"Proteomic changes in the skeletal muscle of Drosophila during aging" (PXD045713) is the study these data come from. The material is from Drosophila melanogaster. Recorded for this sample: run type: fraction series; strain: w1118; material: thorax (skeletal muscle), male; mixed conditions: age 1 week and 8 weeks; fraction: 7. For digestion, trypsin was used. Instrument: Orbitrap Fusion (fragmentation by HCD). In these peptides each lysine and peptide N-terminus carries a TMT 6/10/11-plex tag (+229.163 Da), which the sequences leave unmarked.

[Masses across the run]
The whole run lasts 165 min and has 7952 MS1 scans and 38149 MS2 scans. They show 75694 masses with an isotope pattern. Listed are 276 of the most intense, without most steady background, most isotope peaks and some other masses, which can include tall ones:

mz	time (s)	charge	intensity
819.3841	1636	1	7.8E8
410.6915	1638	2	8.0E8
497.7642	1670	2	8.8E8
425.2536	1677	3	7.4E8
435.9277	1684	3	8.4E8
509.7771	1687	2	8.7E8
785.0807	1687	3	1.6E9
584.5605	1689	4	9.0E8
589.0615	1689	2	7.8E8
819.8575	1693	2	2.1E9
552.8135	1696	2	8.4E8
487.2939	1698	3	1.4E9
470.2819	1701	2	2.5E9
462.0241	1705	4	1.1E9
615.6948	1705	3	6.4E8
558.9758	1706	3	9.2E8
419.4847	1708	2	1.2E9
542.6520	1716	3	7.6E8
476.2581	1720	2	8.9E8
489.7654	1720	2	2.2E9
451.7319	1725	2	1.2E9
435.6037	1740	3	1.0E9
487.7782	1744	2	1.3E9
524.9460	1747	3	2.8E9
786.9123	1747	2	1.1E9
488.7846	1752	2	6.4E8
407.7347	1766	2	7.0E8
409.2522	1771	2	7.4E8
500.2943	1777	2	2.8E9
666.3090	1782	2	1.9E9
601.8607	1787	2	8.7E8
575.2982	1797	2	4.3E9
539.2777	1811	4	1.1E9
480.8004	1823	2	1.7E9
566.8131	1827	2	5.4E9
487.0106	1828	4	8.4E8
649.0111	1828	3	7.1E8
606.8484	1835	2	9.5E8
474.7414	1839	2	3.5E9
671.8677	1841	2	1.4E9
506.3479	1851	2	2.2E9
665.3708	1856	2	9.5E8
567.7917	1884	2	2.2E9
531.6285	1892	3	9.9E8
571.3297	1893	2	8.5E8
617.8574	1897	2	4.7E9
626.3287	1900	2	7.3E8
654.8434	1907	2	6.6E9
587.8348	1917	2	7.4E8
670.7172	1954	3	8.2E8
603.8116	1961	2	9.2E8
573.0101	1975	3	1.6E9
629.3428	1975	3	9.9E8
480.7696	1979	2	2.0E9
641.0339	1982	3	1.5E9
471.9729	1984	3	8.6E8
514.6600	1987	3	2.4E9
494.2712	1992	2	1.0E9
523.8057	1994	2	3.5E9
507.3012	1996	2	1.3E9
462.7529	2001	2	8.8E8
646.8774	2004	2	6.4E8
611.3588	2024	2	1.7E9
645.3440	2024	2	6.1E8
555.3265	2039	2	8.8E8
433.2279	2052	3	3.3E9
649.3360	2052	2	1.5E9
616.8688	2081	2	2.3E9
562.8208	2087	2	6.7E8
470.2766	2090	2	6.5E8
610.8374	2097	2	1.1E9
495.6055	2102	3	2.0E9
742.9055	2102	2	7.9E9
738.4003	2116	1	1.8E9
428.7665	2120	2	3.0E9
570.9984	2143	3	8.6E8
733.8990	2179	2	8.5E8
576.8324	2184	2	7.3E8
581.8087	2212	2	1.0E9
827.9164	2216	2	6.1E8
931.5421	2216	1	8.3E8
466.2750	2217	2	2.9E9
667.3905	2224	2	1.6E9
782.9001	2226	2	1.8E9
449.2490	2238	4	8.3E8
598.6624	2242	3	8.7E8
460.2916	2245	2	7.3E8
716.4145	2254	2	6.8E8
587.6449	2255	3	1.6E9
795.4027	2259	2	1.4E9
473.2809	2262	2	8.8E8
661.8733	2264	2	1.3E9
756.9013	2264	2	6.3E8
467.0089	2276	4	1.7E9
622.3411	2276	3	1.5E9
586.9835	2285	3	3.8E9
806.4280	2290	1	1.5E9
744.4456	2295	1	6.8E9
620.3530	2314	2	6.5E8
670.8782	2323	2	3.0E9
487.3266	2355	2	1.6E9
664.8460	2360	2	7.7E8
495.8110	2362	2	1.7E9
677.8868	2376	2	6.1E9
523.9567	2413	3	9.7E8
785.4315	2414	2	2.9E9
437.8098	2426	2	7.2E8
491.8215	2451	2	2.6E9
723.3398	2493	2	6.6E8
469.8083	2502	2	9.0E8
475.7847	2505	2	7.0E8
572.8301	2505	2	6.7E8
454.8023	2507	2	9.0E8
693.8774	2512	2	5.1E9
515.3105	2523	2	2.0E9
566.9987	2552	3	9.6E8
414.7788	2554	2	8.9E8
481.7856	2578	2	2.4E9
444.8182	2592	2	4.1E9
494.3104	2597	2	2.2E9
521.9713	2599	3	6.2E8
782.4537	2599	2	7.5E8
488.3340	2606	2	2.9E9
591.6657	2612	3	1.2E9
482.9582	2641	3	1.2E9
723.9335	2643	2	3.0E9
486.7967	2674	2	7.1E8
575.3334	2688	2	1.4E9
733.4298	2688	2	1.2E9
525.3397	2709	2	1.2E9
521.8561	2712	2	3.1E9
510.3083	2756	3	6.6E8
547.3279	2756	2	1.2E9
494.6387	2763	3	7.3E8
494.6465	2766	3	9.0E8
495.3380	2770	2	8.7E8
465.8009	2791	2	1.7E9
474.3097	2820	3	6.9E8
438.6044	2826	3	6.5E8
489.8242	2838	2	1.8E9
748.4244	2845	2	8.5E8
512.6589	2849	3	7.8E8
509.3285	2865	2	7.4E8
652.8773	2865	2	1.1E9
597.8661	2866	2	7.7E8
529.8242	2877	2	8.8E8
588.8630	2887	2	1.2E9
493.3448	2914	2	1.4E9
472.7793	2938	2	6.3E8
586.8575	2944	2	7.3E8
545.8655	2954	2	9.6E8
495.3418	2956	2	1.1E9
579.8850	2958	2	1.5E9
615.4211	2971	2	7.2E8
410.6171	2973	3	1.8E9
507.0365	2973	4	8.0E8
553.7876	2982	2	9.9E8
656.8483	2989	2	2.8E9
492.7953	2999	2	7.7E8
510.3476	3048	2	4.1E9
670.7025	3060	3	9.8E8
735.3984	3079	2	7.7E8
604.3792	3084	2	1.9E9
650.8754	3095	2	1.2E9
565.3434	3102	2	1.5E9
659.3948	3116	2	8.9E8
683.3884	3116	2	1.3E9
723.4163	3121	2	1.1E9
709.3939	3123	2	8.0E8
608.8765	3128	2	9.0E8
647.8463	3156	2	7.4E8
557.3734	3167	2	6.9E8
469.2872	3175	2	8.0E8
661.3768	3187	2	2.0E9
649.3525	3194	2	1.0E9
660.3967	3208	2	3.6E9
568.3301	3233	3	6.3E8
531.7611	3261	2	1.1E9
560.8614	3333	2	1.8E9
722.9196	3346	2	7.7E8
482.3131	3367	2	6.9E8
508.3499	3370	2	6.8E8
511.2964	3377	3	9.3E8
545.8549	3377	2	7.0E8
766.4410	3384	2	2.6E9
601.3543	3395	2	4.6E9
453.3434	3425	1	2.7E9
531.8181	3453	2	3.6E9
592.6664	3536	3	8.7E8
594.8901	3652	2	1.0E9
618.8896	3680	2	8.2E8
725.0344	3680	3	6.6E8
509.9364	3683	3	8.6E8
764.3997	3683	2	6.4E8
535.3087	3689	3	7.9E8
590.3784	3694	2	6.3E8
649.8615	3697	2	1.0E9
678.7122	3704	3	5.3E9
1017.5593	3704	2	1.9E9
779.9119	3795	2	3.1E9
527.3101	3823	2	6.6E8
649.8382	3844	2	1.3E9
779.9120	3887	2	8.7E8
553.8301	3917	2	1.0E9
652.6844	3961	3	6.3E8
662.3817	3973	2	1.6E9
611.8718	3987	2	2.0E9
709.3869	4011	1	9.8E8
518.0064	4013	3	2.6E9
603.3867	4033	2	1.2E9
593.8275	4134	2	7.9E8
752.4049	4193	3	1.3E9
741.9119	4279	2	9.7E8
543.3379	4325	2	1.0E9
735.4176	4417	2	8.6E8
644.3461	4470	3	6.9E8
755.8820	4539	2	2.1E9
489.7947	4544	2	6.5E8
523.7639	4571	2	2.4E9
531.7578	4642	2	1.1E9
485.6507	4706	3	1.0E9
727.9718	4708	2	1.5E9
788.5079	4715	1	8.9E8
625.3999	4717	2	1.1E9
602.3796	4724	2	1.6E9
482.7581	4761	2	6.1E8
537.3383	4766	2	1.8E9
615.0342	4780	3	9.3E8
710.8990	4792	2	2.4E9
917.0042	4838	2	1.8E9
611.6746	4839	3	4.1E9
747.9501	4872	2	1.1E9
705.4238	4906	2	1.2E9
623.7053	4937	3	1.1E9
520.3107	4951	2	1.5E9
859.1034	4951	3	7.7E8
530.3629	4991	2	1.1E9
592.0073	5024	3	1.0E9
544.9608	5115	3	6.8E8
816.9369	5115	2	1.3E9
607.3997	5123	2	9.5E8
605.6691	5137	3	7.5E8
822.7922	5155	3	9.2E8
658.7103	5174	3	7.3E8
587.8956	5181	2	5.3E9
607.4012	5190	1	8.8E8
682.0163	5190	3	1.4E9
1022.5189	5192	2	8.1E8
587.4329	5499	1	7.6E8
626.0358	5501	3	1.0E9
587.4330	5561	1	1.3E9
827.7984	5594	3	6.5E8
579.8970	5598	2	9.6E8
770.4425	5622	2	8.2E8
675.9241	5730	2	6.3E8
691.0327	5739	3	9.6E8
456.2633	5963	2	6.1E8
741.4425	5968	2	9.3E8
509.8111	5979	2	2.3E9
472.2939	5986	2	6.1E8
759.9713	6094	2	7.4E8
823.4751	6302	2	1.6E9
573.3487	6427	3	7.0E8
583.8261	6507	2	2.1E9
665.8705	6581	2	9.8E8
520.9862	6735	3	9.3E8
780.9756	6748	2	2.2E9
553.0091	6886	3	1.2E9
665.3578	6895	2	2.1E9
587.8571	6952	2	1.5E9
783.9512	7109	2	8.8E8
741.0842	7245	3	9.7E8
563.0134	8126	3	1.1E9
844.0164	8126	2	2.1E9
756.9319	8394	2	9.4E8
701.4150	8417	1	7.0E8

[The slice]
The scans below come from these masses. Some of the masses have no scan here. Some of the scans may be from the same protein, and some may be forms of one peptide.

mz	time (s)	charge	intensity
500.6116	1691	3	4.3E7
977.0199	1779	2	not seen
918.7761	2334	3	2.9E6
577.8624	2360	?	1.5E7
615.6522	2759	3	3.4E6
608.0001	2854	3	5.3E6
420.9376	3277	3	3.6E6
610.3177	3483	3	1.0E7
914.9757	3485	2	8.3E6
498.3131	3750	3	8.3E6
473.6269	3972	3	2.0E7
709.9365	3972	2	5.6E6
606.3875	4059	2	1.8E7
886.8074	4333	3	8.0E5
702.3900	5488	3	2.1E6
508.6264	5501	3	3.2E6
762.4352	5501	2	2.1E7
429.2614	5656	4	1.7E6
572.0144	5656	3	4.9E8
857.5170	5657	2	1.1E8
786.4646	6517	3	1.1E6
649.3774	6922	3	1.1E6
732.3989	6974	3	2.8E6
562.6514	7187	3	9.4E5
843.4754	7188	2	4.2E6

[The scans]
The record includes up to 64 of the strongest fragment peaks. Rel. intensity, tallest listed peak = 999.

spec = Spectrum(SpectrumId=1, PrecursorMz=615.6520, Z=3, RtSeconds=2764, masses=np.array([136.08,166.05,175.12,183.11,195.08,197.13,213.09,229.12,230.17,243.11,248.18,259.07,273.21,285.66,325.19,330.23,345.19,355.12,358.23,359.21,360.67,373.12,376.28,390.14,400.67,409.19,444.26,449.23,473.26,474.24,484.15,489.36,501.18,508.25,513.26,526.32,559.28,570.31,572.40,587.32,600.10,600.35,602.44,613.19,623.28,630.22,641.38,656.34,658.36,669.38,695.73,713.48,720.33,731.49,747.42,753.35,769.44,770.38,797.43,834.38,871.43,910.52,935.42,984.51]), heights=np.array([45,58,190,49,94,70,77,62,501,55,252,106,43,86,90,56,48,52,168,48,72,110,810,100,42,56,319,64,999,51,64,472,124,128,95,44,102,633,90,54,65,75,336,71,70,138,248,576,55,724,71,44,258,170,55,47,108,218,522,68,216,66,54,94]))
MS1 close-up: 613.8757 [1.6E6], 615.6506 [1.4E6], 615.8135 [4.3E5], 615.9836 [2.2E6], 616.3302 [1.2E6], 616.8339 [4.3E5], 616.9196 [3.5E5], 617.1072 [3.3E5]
Annotation: 175.12 is y1 | 409.19 is y3 | 508.25 is y4 | 623.28 is y5 | 720.33 is y6 | 360.67 is y6++ | 834.38 is y7 | 935.42 is y8 | 358.23 is b1 | 473.26 is b2 | 570.31 is b3 | 669.38 is b4 | 797.43 is b5 | 910.52 is b6 | 345.19 is y3-CH4SO | 444.26 is y4-CH4SO | 559.28 is y5-CH4SO | 656.34 is y6-CH4SO | 770.38 is y7-CH4SO | 871.43 is y8-CH4SO | 984.51 is y9-CH4SO | 330.23 is a1 | 641.38 is a4 | 769.44 is a5 | 325.19 is internal PVQ | 230.17 is cleaved tag
First choice: QDPVQLTNPDVSM(ox)R
Posterior probability: 0.99

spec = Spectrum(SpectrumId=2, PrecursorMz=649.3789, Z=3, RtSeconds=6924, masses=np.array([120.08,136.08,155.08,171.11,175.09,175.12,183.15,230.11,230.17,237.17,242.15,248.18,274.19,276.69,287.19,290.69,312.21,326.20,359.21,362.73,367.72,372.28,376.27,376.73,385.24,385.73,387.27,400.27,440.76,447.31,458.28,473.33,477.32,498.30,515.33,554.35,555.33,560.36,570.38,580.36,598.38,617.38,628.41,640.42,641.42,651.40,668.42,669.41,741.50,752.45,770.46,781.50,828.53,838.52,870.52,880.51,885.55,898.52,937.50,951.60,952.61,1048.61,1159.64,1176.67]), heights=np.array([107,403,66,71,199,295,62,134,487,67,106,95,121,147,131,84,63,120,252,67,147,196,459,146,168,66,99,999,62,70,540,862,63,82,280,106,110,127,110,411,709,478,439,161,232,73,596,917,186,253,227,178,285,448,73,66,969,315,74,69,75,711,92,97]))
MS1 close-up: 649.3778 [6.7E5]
Annotation: 175.12 is y1 | 274.19 is y2 | 387.27 is y3 | 515.33 is y4 | 628.41 is y5 | 741.50 is y6 | 828.53 is y7 | 885.55 is y8 | 1048.61 is y9 | 1176.67 is y10 | 287.19 is b1 | 400.27 is b2 | 598.38 is b4 | 669.41 is b5 | 770.46 is b6 | 898.52 is b7 | 498.30 is y4-NH3 | 1159.64 is y10-NH3 | 580.36 is b4-H2O | 651.40 is b5-H2O | 752.45 is b6-H2O | 880.51 is b7-H2O | 372.28 is a2 | 570.38 is a4 | 641.42 is a5 | 870.52 is a7 | 230.11 is internal TQ | 242.15 is internal IQ | 136.08 is imm. Y | 230.17 is cleaved tag
First choice: GLPTATQYGSLIQLVR
Posterior probability: 0.99

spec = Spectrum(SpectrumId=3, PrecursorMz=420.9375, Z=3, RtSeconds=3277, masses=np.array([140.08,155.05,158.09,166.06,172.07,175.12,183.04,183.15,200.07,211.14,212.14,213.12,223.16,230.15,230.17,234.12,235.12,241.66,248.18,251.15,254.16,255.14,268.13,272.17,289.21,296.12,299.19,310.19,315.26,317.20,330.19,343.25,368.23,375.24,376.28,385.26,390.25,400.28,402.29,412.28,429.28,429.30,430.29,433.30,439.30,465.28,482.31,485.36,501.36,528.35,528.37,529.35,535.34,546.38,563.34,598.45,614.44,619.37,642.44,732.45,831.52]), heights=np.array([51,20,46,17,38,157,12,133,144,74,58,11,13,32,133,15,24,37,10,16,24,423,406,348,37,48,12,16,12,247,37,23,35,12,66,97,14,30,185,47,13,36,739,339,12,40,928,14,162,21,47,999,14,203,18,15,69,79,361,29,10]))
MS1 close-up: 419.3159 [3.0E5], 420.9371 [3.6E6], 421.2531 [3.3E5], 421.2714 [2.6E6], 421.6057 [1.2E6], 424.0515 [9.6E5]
Annotation: 175.12 is y1 | 272.17 is y2 | 385.26 is y3 | 482.31 is y4 | 241.66 is y4++ | 619.37 is y5 | 310.19 is y5++ | 732.45 is y6 | 831.52 is y7 | 317.20 is b1 | 430.29 is b2 | 529.35 is b3 | 642.44 is b4 | 390.25 is b5++ | 158.09 is y1-NH3 | 254.16 is y2-H2O | 255.14 is y2-NH3 | 368.23 is y3-NH3 | 465.28 is y4-NH3 | 412.28 is b2-H2O | 289.21 is a1 | 402.29 is a2 | 501.36 is a3 | 614.44 is a4 | 183.15 is internal PL-CO | 211.14 is internal PL | 223.16 is internal LH-CO | 235.12 is internal HP | 251.15 is internal LH | 230.17 is cleaved tag
First choice: SIVLHPLPR
Posterior probability: 0.99

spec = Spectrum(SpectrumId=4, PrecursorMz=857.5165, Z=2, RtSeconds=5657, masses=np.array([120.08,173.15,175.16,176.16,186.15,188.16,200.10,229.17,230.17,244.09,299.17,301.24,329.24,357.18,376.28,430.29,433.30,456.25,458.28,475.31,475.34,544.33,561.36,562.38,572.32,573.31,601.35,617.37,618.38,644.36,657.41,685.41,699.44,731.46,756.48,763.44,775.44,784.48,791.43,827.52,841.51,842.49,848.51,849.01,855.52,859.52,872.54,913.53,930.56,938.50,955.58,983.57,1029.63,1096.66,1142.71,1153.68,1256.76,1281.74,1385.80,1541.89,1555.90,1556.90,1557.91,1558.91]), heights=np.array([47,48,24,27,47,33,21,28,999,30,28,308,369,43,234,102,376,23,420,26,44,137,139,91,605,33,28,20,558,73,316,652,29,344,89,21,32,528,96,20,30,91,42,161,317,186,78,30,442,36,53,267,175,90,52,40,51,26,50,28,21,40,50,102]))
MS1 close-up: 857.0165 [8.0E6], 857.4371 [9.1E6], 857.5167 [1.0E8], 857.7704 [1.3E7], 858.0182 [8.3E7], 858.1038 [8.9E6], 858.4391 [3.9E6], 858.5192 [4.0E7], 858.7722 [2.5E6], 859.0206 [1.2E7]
Annotation: 376.28 is y1 | 433.30 is y2 | 561.36 is y3 | 618.38 is y4 | 731.46 is y5 | 859.52 is y6 | 930.56 is y7 | 1029.63 is y8 | 1142.71 is y9 | 1256.76 is y10 | 1385.80 is y11 | 329.24 is b1 | 458.28 is b2 | 572.32 is b3 | 685.41 is b4 | 784.48 is b5 | 855.52 is b6 | 983.57 is b7 | 1096.66 is b8 | 1153.68 is b9 | 1281.74 is b10 | 601.35 is y4-NH3 | 842.49 is y6-NH3 | 913.53 is y7-NH3 | 301.24 is a1 | 430.29 is a2 | 544.33 is a3 | 657.41 is a4 | 756.48 is a5 | 827.52 is a6 | 955.58 is a7 | 848.51 is parent-H2O++ | 849.01 is parent-NH3++ | 200.10 is internal AQ | 244.09 is internal EN | 299.17 is internal VAQ | 357.18 is internal ENL | 456.25 is internal ENLV | 230.17 is cleaved tag
First choice: VENLVAQLGQGK
Posterior probability: 0.99

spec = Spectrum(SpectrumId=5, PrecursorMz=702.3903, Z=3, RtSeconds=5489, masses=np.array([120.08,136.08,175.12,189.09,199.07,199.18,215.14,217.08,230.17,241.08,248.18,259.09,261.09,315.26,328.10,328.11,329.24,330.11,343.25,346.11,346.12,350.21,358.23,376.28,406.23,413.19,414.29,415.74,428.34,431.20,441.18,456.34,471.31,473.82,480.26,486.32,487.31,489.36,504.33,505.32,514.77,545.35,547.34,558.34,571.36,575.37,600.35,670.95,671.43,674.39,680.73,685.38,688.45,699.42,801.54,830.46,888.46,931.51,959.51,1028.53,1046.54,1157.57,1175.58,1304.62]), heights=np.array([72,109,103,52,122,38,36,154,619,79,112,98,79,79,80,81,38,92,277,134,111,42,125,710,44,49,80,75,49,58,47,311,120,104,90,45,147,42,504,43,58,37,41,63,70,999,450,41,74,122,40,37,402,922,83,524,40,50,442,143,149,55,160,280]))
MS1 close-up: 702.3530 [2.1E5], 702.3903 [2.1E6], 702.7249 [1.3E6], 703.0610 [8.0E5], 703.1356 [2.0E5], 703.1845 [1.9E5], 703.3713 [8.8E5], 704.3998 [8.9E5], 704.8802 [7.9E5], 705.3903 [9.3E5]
Annotation: 376.28 is y1 | 504.33 is y2 | 575.37 is y3 | 688.45 is y4 | 801.54 is y5 | 358.23 is b1 | 471.31 is b2 | 600.35 is b3 | 699.42 is b4 | 830.46 is b5 | 959.51 is b6 | 1046.54 is b7 | 1175.58 is b8 | 1304.62 is b9 | 486.32 is y2-H2O | 487.31 is y2-NH3 | 558.34 is y3-NH3 | 671.43 is y4-NH3 | 1028.53 is b7-H2O | 1157.57 is b8-H2O | 931.51 is a6 | 189.09 is internal ES-CO | 199.07 is internal ES-H2O | 217.08 is internal ES | 241.08 is internal EE-H2O | 259.09 is internal EE | 261.09 is internal ME | 328.11 is internal ESE-H2O | 346.12 is internal ESE | 230.17 is cleaved tag
First choice: QIEVMESEELIAQK
Posterior probability: 0.99

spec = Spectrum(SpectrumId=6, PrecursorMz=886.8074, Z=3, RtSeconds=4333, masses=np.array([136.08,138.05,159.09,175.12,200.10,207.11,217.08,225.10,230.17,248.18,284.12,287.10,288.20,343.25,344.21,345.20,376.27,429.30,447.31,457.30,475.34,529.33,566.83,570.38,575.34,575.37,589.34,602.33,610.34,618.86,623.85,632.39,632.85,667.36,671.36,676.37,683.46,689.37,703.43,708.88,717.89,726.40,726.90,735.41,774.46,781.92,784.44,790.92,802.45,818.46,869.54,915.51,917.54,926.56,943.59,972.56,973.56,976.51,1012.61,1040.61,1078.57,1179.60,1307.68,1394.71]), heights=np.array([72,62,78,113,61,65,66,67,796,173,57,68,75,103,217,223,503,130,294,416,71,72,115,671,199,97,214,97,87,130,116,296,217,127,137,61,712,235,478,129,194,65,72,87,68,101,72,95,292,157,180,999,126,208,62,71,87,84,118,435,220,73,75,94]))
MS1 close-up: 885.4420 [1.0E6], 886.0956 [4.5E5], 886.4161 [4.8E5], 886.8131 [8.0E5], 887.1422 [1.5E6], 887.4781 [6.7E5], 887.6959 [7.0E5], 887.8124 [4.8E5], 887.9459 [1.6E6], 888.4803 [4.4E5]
Annotation: 376.27 is y1 | 447.31 is y2 | 575.37 is y3 | 632.39 is y4 | 703.43 is y5 | 818.46 is y6 | 915.51 is y7 | 1078.57 is y8 | 1307.68 is y10 | 1394.71 is y11 | 344.21 is b1 | 457.30 is b2 | 570.38 is b3 | 683.46 is b4 | 869.54 is b5 | 926.56 is b6 | 1040.61 is b7 | 589.34 is b8++ | 632.85 is b9++ | 676.37 is b10++ | 726.90 is b11++ | 790.92 is b12++ | 623.85 is b9-H2O++ | 667.36 is b10-H2O++ | 717.89 is b11-H2O++ | 781.92 is b12-H2O++ | 429.30 is a2 | 1012.61 is a7 | 200.10 is internal QA | 225.10 is internal HS | 284.12 is internal PDA | 136.08 is imm. Y | 159.09 is imm. W | 230.17 is cleaved tag
First choice: NIIIWGNHSSTQYPDAGQAK
Posterior probability: 0.99

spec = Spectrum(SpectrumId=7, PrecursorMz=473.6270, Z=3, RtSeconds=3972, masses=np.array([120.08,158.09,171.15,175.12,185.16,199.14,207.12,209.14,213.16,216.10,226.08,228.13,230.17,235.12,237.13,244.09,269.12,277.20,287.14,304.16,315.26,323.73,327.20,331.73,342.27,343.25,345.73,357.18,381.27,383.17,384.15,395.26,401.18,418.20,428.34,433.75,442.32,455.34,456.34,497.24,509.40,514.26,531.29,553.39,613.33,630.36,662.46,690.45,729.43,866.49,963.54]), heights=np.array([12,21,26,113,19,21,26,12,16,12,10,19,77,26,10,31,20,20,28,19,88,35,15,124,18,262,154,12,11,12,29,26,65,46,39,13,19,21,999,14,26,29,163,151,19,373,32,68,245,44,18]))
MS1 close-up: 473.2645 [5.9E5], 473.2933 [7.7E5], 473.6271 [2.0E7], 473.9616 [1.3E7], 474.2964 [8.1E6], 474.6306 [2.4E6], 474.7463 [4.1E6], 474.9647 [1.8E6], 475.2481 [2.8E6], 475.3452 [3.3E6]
Annotation: 175.12 is y1 | 304.16 is y2 | 418.20 is y3 | 531.29 is y4 | 630.36 is y5 | 729.43 is y6 | 866.49 is y7 | 433.75 is y7++ | 963.54 is y8 | 343.25 is b1 | 456.34 is b2 | 553.39 is b3 | 690.45 is b4 | 345.73 is b4++ | 395.26 is b5++ | 158.09 is y1-NH3 | 287.14 is y2-NH3 | 401.18 is y3-NH3 | 514.26 is y4-NH3 | 613.33 is y5-NH3 | 315.26 is a1 | 428.34 is a2 | 662.46 is a4 | 171.15 is internal VV-CO | 185.16 is internal VL-CO | 199.14 is internal VV | 207.12 is internal PH-CO | 209.14 is internal HV-CO | 213.16 is internal VL | 216.10 is internal NE-CO | 226.08 is internal NE-H2O | 228.13 is internal LN | 235.12 is internal PH | 237.13 is internal HV | 244.09 is internal NE | 327.20 is internal VLN | 357.18 is internal LNE | 230.17 is cleaved tag
First choice: ILPHVVLNER
Posterior probability: 0.99

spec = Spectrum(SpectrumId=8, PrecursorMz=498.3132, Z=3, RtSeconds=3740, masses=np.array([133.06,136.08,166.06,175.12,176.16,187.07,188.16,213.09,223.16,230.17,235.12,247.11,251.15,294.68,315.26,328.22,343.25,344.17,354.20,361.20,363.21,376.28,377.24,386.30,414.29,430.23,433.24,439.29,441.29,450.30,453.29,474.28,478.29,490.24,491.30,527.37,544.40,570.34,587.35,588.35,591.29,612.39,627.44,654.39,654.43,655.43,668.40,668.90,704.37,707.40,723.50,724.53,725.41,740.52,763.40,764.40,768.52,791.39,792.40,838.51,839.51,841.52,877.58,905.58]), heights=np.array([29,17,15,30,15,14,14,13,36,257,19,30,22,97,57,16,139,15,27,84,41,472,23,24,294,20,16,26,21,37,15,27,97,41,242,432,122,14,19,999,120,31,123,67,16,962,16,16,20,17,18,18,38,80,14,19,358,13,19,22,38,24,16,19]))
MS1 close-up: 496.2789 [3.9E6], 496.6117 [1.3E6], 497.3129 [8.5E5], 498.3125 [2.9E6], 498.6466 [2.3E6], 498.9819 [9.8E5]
Annotation: 376.28 is y1 | 491.30 is y2 | 588.35 is y3 | 294.68 is y3++ | 725.41 is y4 | 363.21 is y4++ | 343.25 is b1 | 414.29 is b2 | 527.37 is b3 | 655.43 is b4 | 768.52 is b5 | 905.58 is b6 | 453.29 is b6++ | 474.28 is y2-NH3 | 570.34 is y3-H2O | 707.40 is y4-H2O | 354.20 is y4-H2O++ | 315.26 is a1 | 386.30 is a2 | 627.44 is a4 | 740.52 is a5 | 877.58 is a6 | 213.09 is internal PD | 223.16 is internal LH-CO | 235.12 is internal HP | 251.15 is internal LH | 230.17 is cleaved tag
First choice: LALQLHPDK
Posterior probability: 0.99

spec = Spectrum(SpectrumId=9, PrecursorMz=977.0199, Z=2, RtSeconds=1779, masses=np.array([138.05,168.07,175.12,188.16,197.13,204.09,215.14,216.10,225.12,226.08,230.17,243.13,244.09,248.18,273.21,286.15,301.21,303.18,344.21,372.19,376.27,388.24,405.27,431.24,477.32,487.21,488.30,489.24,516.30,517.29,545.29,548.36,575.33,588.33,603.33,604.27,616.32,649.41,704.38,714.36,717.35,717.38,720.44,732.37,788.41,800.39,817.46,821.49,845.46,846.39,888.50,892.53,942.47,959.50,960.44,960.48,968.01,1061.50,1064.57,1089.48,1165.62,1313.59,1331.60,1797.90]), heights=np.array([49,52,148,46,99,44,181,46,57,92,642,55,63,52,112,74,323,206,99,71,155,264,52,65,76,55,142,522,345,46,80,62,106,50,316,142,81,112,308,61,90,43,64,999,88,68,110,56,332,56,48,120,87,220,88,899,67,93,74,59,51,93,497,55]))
Annotation: 376.27 is y1 | 477.32 is y2 | 548.36 is y3 | 649.41 is y4 | 720.44 is y5 | 821.49 is y6 | 892.53 is y7 | 1064.57 is y9 | 1165.62 is y10 | 344.21 is b1 | 431.24 is b2 | 545.29 is b3 | 616.32 is b4 | 717.38 is b5 | 788.41 is b6 | 1061.50 is b9 | 517.29 is a3 | 588.33 is a4 | 968.01 is parent-H2O++ | 230.17 is cleaved tag
First choice: NSNATATGDATATATK
Posterior probability: 0.90

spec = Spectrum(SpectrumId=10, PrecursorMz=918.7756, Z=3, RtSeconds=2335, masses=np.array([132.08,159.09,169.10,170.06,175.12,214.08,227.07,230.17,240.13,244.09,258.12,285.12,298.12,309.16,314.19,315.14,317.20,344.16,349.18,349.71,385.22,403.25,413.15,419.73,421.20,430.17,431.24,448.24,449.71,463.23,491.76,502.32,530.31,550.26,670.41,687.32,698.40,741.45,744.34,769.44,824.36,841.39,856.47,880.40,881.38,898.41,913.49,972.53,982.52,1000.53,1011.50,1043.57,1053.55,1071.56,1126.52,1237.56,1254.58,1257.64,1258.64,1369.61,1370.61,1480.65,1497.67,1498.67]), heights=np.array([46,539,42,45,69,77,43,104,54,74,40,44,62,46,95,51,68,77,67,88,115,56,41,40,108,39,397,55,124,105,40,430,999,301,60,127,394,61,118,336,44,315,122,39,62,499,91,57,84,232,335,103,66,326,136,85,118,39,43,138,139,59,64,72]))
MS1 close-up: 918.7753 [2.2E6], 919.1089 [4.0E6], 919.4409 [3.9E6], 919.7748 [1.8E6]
Annotation: 175.12 is y1 | 349.18 is y3 | 463.23 is y4 | 550.26 is y5 | 687.32 is y6 | 344.16 is y6++ | 744.34 is y7 | 841.39 is y8 | 421.20 is y8++ | 898.41 is y9 | 449.71 is y9++ | 1011.50 is y10 | 1126.52 is y11 | 1254.58 is y12 | 1369.61 is y13 | 1497.67 is y14 | 317.20 is b1 | 431.24 is b2 | 530.31 is b3 | 698.40 is b5 | 769.44 is b6 | 856.47 is b7 | 913.49 is b8 | 1000.53 is b9 | 1071.56 is b10 | 1257.64 is b11 | 824.36 is y8-NH3 | 880.40 is y9-H2O | 881.38 is y9-NH3 | 1237.56 is y12-NH3 | 1480.65 is y14-NH3 | 982.52 is b9-H2O | 1053.55 is b10-H2O | 403.25 is a2 | 502.32 is a3 | 670.41 is a5 | 741.45 is a6 | 972.53 is a9 | 1043.57 is a10 | 169.10 is internal PA | 240.13 is internal PAA | 244.09 is internal QD | 258.12 is internal AW | 315.14 is internal WQ | 430.17 is internal WQD | 159.09 is imm. W | 230.17 is cleaved tag | 1258.64 is b11 iso1 | 1370.61 is y13 iso1 | 1498.67 is y14 iso1
First choice: SNVPAASGSAWQDQDLGPGHSNSSR
Posterior probability: 0.99

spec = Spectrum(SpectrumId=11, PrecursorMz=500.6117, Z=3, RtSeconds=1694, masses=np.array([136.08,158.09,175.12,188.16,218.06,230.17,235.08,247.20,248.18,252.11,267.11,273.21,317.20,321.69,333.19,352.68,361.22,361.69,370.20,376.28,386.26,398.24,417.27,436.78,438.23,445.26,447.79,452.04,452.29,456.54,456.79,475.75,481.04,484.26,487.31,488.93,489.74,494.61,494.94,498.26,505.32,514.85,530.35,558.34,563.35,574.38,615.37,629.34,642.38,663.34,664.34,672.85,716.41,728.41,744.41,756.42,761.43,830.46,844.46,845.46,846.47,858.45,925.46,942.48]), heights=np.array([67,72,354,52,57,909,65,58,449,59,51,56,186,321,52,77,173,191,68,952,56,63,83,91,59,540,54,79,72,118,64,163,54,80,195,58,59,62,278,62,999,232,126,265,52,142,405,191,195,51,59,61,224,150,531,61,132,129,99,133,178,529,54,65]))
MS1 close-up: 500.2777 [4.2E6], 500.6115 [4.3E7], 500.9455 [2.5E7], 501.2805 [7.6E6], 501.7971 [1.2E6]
Annotation: 376.28 is y1 | 505.32 is y2 | 642.38 is y3 | 321.69 is y3++ | 756.42 is y4 | 942.48 is y6 | 317.20 is b1 | 445.26 is b2 | 558.34 is b3 | 615.37 is b4 | 744.41 is b5 | 858.45 is b6 | 498.26 is b7++ | 487.31 is y2-H2O | 370.20 is y4-NH3++ | 925.46 is y6-NH3 | 489.74 is b7-NH3++ | 417.27 is a2 | 530.35 is a3 | 716.41 is a5 | 830.46 is a6 | 494.61 is parent-H2O+++ | 494.94 is parent-NH3+++ | 252.11 is internal NH | 267.11 is internal HE | 230.17 is cleaved tag
First choice: SQLGENHEK
Posterior probability: 0.99

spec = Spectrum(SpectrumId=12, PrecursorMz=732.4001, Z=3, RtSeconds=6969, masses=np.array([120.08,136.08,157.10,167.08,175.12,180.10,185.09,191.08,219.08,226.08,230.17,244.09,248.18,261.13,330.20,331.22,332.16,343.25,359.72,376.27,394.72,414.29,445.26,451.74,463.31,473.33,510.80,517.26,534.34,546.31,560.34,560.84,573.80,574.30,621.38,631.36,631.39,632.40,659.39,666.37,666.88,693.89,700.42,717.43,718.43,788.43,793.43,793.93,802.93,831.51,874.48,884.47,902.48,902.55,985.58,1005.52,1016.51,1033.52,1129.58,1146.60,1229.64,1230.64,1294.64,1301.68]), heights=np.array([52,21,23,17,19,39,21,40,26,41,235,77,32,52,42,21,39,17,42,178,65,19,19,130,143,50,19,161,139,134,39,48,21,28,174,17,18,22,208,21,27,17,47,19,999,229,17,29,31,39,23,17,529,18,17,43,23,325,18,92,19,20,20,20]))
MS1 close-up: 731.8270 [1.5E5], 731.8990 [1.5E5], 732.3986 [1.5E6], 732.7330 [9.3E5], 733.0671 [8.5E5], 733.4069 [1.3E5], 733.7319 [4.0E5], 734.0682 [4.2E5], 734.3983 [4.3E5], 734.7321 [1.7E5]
Annotation: 376.27 is y1 | 463.31 is y2 | 534.34 is y3 | 621.38 is y4 | 718.43 is y5 | 359.72 is y5++ | 831.51 is y6 | 902.55 is y7 | 331.22 is b1 | 445.26 is b2 | 546.31 is b3 | 659.39 is b4 | 788.43 is b5 | 902.48 is b6 | 1033.52 is b7 | 1146.60 is b8 | 700.42 is y5-H2O | 985.58 is y8-CH4SO | 884.47 is b6-H2O | 1129.58 is b8-NH3 | 1229.64 is b9-CH4SO | 631.39 is a4 | 874.48 is a6 | 1005.52 is a7 | 157.10 is internal PS-CO | 167.08 is internal PS-H2O | 185.09 is internal PS | 191.08 is internal M(ox)A-CO | 219.08 is internal M(ox)A | 226.08 is internal EN-H2O | 244.09 is internal EN | 261.13 is internal LM(ox) | 332.16 is internal LM(ox)A | 230.17 is cleaved tag | 1230.64 is b9-CH4SO iso1
First choice: TNTIENMLM(ox)ALPSASK
Posterior probability: 0.99

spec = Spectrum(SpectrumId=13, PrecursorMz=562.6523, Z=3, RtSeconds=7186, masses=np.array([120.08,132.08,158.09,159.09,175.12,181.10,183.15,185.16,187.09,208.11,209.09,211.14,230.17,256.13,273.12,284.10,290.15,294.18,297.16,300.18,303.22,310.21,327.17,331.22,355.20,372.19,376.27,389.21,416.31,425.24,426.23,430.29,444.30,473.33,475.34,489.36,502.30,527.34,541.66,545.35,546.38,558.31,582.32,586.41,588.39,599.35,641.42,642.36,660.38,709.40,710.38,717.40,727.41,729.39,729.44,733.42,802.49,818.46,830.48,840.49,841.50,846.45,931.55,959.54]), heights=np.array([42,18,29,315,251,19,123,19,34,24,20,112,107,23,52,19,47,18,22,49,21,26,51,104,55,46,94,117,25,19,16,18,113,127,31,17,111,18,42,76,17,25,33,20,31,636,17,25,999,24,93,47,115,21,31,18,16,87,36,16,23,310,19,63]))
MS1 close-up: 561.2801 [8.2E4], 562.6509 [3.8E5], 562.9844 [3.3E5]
Annotation: 175.12 is y1 | 290.15 is y2 | 389.21 is y3 | 502.30 is y4 | 599.35 is y5 | 300.18 is y5++ | 727.41 is y6 | 840.49 is y7 | 331.22 is b1 | 444.30 is b2 | 545.35 is b3 | 660.38 is b4 | 846.45 is b5 | 959.54 is b6 | 158.09 is y1-NH3 | 273.12 is y2-NH3 | 372.19 is y3-NH3 | 582.32 is y5-NH3 | 709.40 is y6-H2O | 710.38 is y6-NH3 | 355.20 is y6-H2O++ | 527.34 is b3-H2O | 642.36 is b4-H2O | 303.22 is a1 | 416.31 is a2 | 818.46 is a5 | 931.55 is a6 | 183.15 is internal PI-CO | 211.14 is internal PI | 310.21 is internal PIV | 425.24 is internal PIVD | 159.09 is imm. W | 230.17 is cleaved tag
First choice: TITDWLQPIVDR
Posterior probability: 0.99

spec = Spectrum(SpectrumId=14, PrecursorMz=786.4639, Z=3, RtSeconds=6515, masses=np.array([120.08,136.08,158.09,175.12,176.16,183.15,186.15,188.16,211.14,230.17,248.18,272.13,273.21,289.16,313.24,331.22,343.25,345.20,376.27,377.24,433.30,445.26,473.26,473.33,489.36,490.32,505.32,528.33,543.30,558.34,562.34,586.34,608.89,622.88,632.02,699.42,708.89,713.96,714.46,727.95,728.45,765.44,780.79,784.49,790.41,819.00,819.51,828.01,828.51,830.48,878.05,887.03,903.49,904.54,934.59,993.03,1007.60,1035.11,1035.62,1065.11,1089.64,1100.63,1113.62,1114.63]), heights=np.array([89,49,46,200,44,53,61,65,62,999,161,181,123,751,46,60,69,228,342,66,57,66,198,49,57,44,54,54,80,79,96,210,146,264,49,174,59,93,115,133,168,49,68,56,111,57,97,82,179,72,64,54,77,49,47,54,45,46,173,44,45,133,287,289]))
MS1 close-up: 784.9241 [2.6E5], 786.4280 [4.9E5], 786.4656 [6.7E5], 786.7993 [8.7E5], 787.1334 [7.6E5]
Annotation: 175.12 is y1 | 289.16 is y2 | 790.41 is y7 | 903.49 is y8 | 1113.62 is y10 | 345.20 is b1 | 473.26 is b2 | 586.34 is b3 | 699.42 is b4 | 622.88 is b7++ | 727.95 is b9++ | 784.49 is b10++ | 828.01 is b11++ | 1035.11 is b15++ | 158.09 is y1-NH3 | 272.13 is y2-NH3 | 819.00 is b11-H2O++ | 445.26 is a2 | 558.34 is a3 | 780.79 is parent-NH3+++ | 183.15 is internal PI-CO | 211.14 is internal PI | 230.17 is cleaved tag | 728.45 is b9++ iso1 | 819.51 is b11-H2O++ iso1 | 1114.63 is y10 iso1
First choice: DQLLSTKPIISVLSDNR
Posterior probability: 0.99

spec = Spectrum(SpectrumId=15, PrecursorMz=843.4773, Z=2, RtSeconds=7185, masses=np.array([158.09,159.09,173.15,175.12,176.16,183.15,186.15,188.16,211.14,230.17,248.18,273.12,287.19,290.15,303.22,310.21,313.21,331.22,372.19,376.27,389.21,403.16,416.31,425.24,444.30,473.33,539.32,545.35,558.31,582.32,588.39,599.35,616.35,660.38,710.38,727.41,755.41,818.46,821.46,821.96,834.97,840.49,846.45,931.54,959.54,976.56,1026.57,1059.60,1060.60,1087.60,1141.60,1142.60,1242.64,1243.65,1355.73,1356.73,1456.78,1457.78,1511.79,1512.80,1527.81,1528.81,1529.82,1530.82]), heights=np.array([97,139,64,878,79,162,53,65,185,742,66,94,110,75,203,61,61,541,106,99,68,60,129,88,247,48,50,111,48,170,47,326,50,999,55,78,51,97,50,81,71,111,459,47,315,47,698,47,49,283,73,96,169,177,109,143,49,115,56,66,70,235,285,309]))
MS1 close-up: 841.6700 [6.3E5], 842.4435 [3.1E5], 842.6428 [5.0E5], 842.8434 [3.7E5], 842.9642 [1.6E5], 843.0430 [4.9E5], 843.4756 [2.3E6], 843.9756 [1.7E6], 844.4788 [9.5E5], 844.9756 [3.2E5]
Same neutral mass as scan 13, at another charge and at about the same time. The peaks in common include scan 13's b5, b6, y1, y2, y3, y5, y6 and y7.
Annotation: 175.12 is y1 | 290.15 is y2 | 389.21 is y3 | 599.35 is y5 | 727.41 is y6 | 840.49 is y7 | 1026.57 is y8 | 1141.60 is y9 | 1242.64 is y10 | 1355.73 is y11 | 331.22 is b1 | 444.30 is b2 | 545.35 is b3 | 660.38 is b4 | 846.45 is b5 | 959.54 is b6 | 1087.60 is b7 | 158.09 is y1-NH3 | 273.12 is y2-NH3 | 372.19 is y3-NH3 | 582.32 is y5-NH3 | 710.38 is y6-NH3 | 303.22 is a1 | 416.31 is a2 | 818.46 is a5 | 931.54 is a6 | 1059.60 is a7 | 183.15 is internal PI-CO | 211.14 is internal PI | 310.21 is internal PIV | 403.16 is internal TDW | 425.24 is internal PIVD | 159.09 is imm. W | 230.17 is cleaved tag | 1060.60 is a7 iso1 | 1142.60 is y9 iso1 | 1243.65 is y10 iso1 | 1356.73 is y11 iso1
First choice: TITDWLQPIVDR
Posterior probability: 0.99

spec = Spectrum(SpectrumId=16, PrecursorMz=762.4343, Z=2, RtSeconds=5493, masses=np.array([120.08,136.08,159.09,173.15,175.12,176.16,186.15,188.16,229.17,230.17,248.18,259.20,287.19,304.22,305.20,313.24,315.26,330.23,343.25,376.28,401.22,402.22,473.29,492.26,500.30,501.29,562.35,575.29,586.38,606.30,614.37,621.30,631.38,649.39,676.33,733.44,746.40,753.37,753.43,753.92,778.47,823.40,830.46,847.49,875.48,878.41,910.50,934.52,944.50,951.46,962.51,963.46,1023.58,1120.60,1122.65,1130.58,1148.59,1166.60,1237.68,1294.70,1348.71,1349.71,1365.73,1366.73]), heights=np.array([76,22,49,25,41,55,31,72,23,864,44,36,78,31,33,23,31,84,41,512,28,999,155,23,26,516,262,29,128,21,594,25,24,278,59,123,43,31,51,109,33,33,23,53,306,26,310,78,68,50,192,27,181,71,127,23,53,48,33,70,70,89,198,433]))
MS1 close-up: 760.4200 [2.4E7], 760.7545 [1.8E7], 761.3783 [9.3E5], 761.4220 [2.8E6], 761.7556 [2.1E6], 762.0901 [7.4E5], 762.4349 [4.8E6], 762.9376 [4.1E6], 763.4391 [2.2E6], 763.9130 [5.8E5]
Annotation: 376.28 is y1 | 562.35 is y2 | 649.39 is y3 | 910.50 is y5 | 1023.58 is y6 | 1122.65 is y7 | 1237.68 is y8 | 287.19 is b1 | 402.22 is b2 | 501.29 is b3 | 614.37 is b4 | 875.48 is b6 | 962.51 is b7 | 1148.59 is b8 | 631.38 is y3-H2O | 746.40 is y4-NH3 | 944.50 is b7-H2O | 1130.58 is b8-H2O | 259.20 is a1 | 473.29 is a3 | 586.38 is a4 | 847.49 is a6 | 934.52 is a7 | 1120.60 is a8 | 753.43 is parent-H2O++ | 753.92 is parent-NH3++ | 120.08 is imm. F | 159.09 is imm. W | 230.17 is cleaved tag
First choice: GDVLFNSWK
Posterior probability: 0.99

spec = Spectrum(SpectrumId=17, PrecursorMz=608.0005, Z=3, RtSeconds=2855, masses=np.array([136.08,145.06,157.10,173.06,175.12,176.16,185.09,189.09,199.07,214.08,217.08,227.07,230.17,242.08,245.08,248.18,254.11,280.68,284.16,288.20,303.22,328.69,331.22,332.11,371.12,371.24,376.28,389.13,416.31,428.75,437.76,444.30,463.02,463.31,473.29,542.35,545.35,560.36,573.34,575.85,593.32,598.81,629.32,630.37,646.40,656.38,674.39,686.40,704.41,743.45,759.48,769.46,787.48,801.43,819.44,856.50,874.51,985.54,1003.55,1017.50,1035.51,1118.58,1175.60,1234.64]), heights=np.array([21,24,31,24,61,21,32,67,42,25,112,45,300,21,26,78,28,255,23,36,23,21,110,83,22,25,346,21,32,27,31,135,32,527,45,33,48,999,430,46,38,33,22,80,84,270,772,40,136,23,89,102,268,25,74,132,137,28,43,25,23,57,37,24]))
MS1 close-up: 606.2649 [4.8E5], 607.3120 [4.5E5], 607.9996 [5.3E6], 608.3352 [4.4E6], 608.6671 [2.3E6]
Annotation: 376.28 is y1 | 463.31 is y2 | 560.36 is y3 | 280.68 is y3++ | 704.41 is y5 | 819.44 is y6 | 1035.51 is y8 | 331.22 is b1 | 444.30 is b2 | 573.34 is b3 | 674.39 is b4 | 787.48 is b5 | 874.51 is b6 | 1003.55 is b7 | 1118.58 is b8 | 1175.60 is b9 | 542.35 is y3-H2O | 630.37 is y4-NH3 | 686.40 is y5-H2O | 801.43 is y6-H2O | 1017.50 is y8-H2O | 656.38 is b4-H2O | 769.46 is b5-H2O | 856.50 is b6-H2O | 985.54 is b7-H2O | 303.22 is a1 | 416.31 is a2 | 545.35 is a3 | 646.40 is a4 | 759.48 is a5 | 145.06 is internal GS | 157.10 is internal SP-CO | 173.06 is internal DG | 185.09 is internal SP | 189.09 is internal SE-CO | 199.07 is internal SE-H2O | 217.08 is internal SE | 227.07 is internal ED-H2O | 245.08 is internal ED | 332.11 is internal SED | 389.13 is internal SEDG | 230.17 is cleaved tag
First choice: TIETISEDGSPSK
Posterior probability: 0.99

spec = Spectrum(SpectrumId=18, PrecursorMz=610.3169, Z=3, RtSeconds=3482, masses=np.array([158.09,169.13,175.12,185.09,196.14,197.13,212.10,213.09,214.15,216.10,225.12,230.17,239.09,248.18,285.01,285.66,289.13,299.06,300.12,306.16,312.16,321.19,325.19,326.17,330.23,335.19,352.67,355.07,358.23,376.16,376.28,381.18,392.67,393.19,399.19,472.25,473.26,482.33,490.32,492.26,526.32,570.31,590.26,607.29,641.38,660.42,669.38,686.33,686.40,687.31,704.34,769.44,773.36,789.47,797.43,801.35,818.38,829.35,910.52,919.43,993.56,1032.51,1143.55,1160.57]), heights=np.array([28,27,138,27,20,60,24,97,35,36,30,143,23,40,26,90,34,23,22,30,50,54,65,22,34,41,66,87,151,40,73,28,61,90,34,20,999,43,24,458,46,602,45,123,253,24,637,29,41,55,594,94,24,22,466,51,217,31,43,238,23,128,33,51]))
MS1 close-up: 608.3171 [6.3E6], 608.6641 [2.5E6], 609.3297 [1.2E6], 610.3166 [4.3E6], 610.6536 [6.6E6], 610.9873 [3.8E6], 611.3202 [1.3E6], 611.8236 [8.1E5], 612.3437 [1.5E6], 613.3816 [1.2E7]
Relative to scan 1, this peptide measures about 16.01 Da lighter. Recurring here: that scan's b1, b2, b3, b4, b5, b6 and y1. Shifted by that mass, divided by the ion's charge: that scan's y3 to 393.19, y4 to 492.26, y5 to 607.29, y6 to 704.34, y6++ to 352.67.
Annotation: 175.12 is y1 | 306.16 is y2 | 393.19 is y3 | 492.26 is y4 | 607.29 is y5 | 704.34 is y6 | 352.67 is y6++ | 818.38 is y7 | 919.43 is y8 | 1032.51 is y9 | 1160.57 is y10 | 358.23 is b1 | 473.26 is b2 | 570.31 is b3 | 669.38 is b4 | 797.43 is b5 | 910.52 is b6 | 158.09 is y1-NH3 | 289.13 is y2-NH3 | 376.16 is y3-NH3 | 590.26 is y5-NH3 | 686.33 is y6-H2O | 687.31 is y6-NH3 | 801.35 is y7-NH3 | 1143.55 is y10-NH3 | 993.56 is b7-H2O | 330.23 is a1 | 641.38 is a4 | 769.44 is a5 | 169.13 is internal PV-CO | 185.09 is internal DP-CO | 197.13 is internal PV | 212.10 is internal NP | 213.09 is internal DP | 216.10 is internal TN | 312.16 is internal DPV | 325.19 is internal PVQ | 399.19 is internal PDVS | 230.17 is cleaved tag
First choice: QDPVQLTNPDVSMR
Posterior probability: 0.99

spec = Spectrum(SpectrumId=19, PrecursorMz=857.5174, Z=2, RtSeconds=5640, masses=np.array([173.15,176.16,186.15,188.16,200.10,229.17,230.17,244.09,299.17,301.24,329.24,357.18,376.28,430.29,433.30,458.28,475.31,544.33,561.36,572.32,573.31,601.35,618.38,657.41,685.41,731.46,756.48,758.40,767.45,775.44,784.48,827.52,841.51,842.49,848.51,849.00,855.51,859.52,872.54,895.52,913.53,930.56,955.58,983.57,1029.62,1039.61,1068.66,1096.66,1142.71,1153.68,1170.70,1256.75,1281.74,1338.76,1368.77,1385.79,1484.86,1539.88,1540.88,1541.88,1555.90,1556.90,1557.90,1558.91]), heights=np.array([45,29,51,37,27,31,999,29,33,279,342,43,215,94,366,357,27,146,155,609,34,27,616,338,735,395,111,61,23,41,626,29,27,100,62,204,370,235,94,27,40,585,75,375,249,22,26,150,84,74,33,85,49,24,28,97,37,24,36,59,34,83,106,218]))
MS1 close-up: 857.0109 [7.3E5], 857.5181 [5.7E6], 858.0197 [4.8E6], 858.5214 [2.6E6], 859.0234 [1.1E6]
Same precursor as scan 4 and at about the same time. The peaks in common include scan 4's y4, y5, y6, y7, y8, y9, y10 and y11.
Annotation: 376.28 is y1 | 433.30 is y2 | 561.36 is y3 | 618.38 is y4 | 731.46 is y5 | 859.52 is y6 | 930.56 is y7 | 1029.62 is y8 | 1142.71 is y9 | 1256.75 is y10 | 1385.79 is y11 | 329.24 is b1 | 458.28 is b2 | 572.32 is b3 | 685.41 is b4 | 784.48 is b5 | 855.51 is b6 | 983.57 is b7 | 1096.66 is b8 | 1153.68 is b9 | 1281.74 is b10 | 1338.76 is b11 | 601.35 is y4-NH3 | 842.49 is y6-NH3 | 913.53 is y7-NH3 | 1368.77 is y11-NH3 | 767.45 is b5-NH3 | 301.24 is a1 | 430.29 is a2 | 544.33 is a3 | 657.41 is a4 | 756.48 is a5 | 827.52 is a6 | 955.58 is a7 | 1068.66 is a8 | 848.51 is parent-H2O++ | 849.00 is parent-NH3++ | 200.10 is internal AQ | 244.09 is internal EN | 299.17 is internal VAQ | 357.18 is internal ENL | 230.17 is cleaved tag
First choice: VENLVAQLGQGK
Posterior probability: 0.99

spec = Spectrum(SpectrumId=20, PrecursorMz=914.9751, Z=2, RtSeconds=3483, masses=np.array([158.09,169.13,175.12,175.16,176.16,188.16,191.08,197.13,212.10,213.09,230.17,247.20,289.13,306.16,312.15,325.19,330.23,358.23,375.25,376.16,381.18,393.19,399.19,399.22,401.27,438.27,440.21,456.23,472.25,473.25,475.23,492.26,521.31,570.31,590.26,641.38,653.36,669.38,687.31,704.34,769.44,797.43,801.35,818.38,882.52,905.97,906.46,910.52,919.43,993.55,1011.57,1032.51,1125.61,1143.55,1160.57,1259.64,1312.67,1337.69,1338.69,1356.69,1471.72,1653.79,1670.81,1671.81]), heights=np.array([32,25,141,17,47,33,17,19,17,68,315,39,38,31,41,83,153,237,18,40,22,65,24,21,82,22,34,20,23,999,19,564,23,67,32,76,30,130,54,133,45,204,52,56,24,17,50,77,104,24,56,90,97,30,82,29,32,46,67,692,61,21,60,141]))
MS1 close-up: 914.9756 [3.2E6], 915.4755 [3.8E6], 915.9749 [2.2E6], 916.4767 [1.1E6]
Same neutral mass as scan 18, at another charge and at about the same time. Shared peaks include scan 18's y2, y3, y4, y6, y7, y8, y9 and y10.
Annotation: 175.12 is y1 | 306.16 is y2 | 393.19 is y3 | 492.26 is y4 | 704.34 is y6 | 818.38 is y7 | 919.43 is y8 | 1032.51 is y9 | 1160.57 is y10 | 1259.64 is y11 | 1356.69 is y12 | 1471.72 is y13 | 358.23 is b1 | 473.25 is b2 | 570.31 is b3 | 669.38 is b4 | 797.43 is b5 | 910.52 is b6 | 1011.57 is b7 | 1125.61 is b8 | 1337.69 is b10 | 158.09 is y1-NH3 | 289.13 is y2-NH3 | 376.16 is y3-NH3 | 475.23 is y4-NH3 | 590.26 is y5-NH3 | 687.31 is y6-NH3 | 801.35 is y7-NH3 | 1143.55 is y10-NH3 | 1338.69 is y12-H2O | 456.23 is b2-NH3 | 993.55 is b7-H2O | 330.23 is a1 | 641.38 is a4 | 769.44 is a5 | 882.52 is a6 | 905.97 is parent-H2O++ | 906.46 is parent-NH3++ | 169.13 is internal PV-CO | 197.13 is internal PV | 212.10 is internal NP | 213.09 is internal DP | 312.15 is internal DPV | 325.19 is internal PVQ | 399.19 is internal PDVS | 438.27 is internal PVQL | 440.21 is internal DPVQ | 653.36 is internal PVQLTN | 230.17 is cleaved tag
First choice: QDPVQLTNPDVSMR
Posterior probability: 0.99

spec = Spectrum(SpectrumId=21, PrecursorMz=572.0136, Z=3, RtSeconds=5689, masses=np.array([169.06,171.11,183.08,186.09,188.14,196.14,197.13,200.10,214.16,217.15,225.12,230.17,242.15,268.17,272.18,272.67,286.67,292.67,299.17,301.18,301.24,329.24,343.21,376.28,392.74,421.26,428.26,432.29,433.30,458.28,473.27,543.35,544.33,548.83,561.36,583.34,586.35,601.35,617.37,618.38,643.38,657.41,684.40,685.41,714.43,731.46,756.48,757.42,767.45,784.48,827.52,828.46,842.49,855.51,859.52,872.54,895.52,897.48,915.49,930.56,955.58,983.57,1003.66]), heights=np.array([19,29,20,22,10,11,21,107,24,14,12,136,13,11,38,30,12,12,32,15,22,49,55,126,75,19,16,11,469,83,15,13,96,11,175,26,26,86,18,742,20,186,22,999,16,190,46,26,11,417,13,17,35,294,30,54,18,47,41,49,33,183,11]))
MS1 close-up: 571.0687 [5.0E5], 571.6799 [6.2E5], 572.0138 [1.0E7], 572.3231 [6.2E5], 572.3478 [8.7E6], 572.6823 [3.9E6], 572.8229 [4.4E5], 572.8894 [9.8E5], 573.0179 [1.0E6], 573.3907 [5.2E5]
The same neutral mass as scan 4, at another charge. Recurring here: scan 4's b7, y1, y2, y3, y4, y5, y6 and y7.
Annotation: 376.28 is y1 | 433.30 is y2 | 217.15 is y2++ | 561.36 is y3 | 618.38 is y4 | 731.46 is y5 | 859.52 is y6 | 930.56 is y7 | 329.24 is b1 | 458.28 is b2 | 685.41 is b4 | 784.48 is b5 | 855.51 is b6 | 983.57 is b7 | 543.35 is y3-H2O | 272.67 is y3-NH3++ | 601.35 is y4-NH3 | 301.18 is y4-NH3++ | 714.43 is y5-NH3 | 842.49 is y6-NH3 | 767.45 is b5-NH3 | 301.24 is a1 | 544.33 is a3 | 657.41 is a4 | 756.48 is a5 | 827.52 is a6 | 955.58 is a7 | 171.11 is internal VA | 186.09 is internal GQ | 200.10 is internal AQ | 214.16 is internal QL-CO | 242.15 is internal QL | 299.17 is internal VAQ | 230.17 is cleaved tag
First choice: VENLVAQLGQGK
Posterior probability: 0.99

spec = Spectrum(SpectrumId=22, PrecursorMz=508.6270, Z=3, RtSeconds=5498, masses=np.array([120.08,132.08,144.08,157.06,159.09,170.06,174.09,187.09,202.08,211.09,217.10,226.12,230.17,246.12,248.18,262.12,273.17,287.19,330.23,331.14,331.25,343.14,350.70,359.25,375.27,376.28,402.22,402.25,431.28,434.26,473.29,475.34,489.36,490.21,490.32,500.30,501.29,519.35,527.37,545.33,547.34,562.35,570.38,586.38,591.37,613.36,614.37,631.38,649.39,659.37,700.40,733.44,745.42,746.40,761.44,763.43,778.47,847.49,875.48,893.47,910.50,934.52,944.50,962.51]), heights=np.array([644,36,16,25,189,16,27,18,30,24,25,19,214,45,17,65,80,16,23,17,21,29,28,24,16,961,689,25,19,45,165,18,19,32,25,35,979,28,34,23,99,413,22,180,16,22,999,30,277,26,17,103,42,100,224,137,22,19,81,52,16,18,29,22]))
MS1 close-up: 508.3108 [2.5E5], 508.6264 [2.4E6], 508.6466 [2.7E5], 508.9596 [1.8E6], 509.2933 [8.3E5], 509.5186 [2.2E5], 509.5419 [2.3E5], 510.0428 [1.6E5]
The same neutral mass as scan 16, at another charge and at about the same time. Recurring here: scan 16's b3, b4, b6, b7, y1, y2, y3 and y5.
Annotation: 376.28 is y1 | 562.35 is y2 | 649.39 is y3 | 763.43 is y4 | 910.50 is y5 | 287.19 is b1 | 402.22 is b2 | 501.29 is b3 | 614.37 is b4 | 761.44 is b5 | 875.48 is b6 | 962.51 is b7 | 359.25 is y1-NH3 | 545.33 is y2-NH3 | 273.17 is y2-NH3++ | 631.38 is y3-H2O | 745.42 is y4-H2O | 746.40 is y4-NH3 | 893.47 is y5-NH3 | 944.50 is b7-H2O | 473.29 is a3 | 586.38 is a4 | 733.44 is a5 | 847.49 is a6 | 934.52 is a7 | 174.09 is internal NS-CO | 202.08 is internal NS | 262.12 is internal FN | 120.08 is imm. F | 159.09 is imm. W | 230.17 is cleaved tag
First choice: GDVLFNSWK
Posterior probability: 0.99

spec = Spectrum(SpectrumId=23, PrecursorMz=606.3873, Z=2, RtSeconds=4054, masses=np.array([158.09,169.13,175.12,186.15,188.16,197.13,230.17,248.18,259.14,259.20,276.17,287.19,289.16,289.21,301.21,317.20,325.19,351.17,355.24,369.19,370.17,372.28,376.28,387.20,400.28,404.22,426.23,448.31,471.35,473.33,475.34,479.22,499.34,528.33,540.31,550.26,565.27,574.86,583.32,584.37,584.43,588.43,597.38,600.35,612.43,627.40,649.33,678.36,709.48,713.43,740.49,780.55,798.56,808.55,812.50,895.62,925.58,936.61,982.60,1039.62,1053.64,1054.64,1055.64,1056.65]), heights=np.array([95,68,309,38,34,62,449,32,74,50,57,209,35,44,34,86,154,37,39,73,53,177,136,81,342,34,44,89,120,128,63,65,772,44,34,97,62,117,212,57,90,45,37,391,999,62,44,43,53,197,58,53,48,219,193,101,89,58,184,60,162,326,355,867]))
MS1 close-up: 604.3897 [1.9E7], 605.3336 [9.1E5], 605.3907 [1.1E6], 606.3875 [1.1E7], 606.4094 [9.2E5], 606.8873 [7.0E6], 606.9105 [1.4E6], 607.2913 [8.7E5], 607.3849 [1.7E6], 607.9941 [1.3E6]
Annotation: 175.12 is y1 | 276.17 is y2 | 404.22 is y3 | 600.35 is y5 | 713.43 is y6 | 812.50 is y7 | 925.58 is y8 | 287.19 is b1 | 400.28 is b2 | 499.34 is b3 | 612.43 is b4 | 709.48 is b5 | 808.55 is b6 | 936.61 is b7 | 158.09 is y1-NH3 | 259.14 is y2-NH3 | 387.20 is y3-NH3 | 583.32 is y5-NH3 | 259.20 is a1 | 372.28 is a2 | 471.35 is a3 | 584.43 is a4 | 780.55 is a6 | 597.38 is parent-H2O++ | 169.13 is internal PV-CO | 197.13 is internal PV | 325.19 is internal PVQ | 426.23 is internal PVQT | 230.17 is cleaved tag
First choice: GLVIPVQTR
Posterior probability: 0.99

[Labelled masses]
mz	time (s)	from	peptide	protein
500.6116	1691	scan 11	SQLGENHEK	clu
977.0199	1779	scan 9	NSNATATGDATATATK	clu
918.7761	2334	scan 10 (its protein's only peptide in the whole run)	SNVPAASGSAWQDQDLGPGHSNSSR	Syx8 (rests on one peptide)
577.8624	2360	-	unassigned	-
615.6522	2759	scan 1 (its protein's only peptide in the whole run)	QDPVQLTNPDVSM(ox)R	HDC14603 (Q6IJM7) (rests on one peptide)
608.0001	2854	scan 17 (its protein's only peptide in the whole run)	TIETISEDGSPSK	sls (rests on one peptide)
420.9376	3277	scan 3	SIVLHPLPR	r
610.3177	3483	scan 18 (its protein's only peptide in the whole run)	QDPVQLTNPDVSMR	HDC14603 (Q6IJM7) (rests on one peptide)
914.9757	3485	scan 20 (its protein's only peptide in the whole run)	QDPVQLTNPDVSMR	HDC14603 (Q6IJM7) (rests on one peptide)
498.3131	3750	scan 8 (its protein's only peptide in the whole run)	LALQLHPDK	RH07106p (Q9VFP0) (rests on one peptide)
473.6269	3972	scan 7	ILPHVVLNER	clu
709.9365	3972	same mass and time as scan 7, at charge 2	ILPHVVLNER	clu
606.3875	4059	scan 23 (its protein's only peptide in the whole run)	GLVIPVQTR	SmydA-8 (rests on one peptide)
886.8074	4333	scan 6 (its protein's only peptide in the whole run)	NIIIWGNHSSTQYPDAGQAK	Mdh1 (rests on one peptide)
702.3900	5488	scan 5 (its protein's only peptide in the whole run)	QIEVMESEELIAQK	Bre1 (rests on one peptide)
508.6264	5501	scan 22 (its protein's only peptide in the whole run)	GDVLFNSWK	Multiplexin, isoform R (M9ND55) (rests on one peptide)
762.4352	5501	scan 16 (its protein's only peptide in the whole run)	GDVLFNSWK	Multiplexin, isoform R (M9ND55) (rests on one peptide)
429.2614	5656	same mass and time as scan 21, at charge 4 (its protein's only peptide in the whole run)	VENLVAQLGQGK	Obp44a (rests on one peptide)
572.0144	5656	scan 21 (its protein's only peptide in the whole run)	VENLVAQLGQGK	Obp44a (rests on one peptide)
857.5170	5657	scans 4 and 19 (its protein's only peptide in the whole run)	VENLVAQLGQGK	Obp44a (rests on one peptide)
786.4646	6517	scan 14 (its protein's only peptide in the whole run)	DQLLSTKPIISVLSDNR	glutamyl aminopeptidase (C7LAE2) (rests on one peptide)
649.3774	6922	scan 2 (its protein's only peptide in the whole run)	GLPTATQYGSLIQLVR	B4, isoform A (Q9VJX3) (rests on one peptide)
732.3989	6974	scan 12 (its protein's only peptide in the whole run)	TNTIENMLM(ox)ALPSASK	IP18102p (A2RVI0) (rests on one peptide)
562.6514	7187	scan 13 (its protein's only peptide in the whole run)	TITDWLQPIVDR	Not1 (rests on one peptide)
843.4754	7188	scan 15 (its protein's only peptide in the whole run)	TITDWLQPIVDR	Not1 (rests on one peptide)

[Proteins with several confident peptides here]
- Scans 7, 9 and 11: 3 peptides of Protein clueless (clu, A1ZAB5). These scans cover residues 9-24, 619-628 and 1303-1311 of its 1448 residues.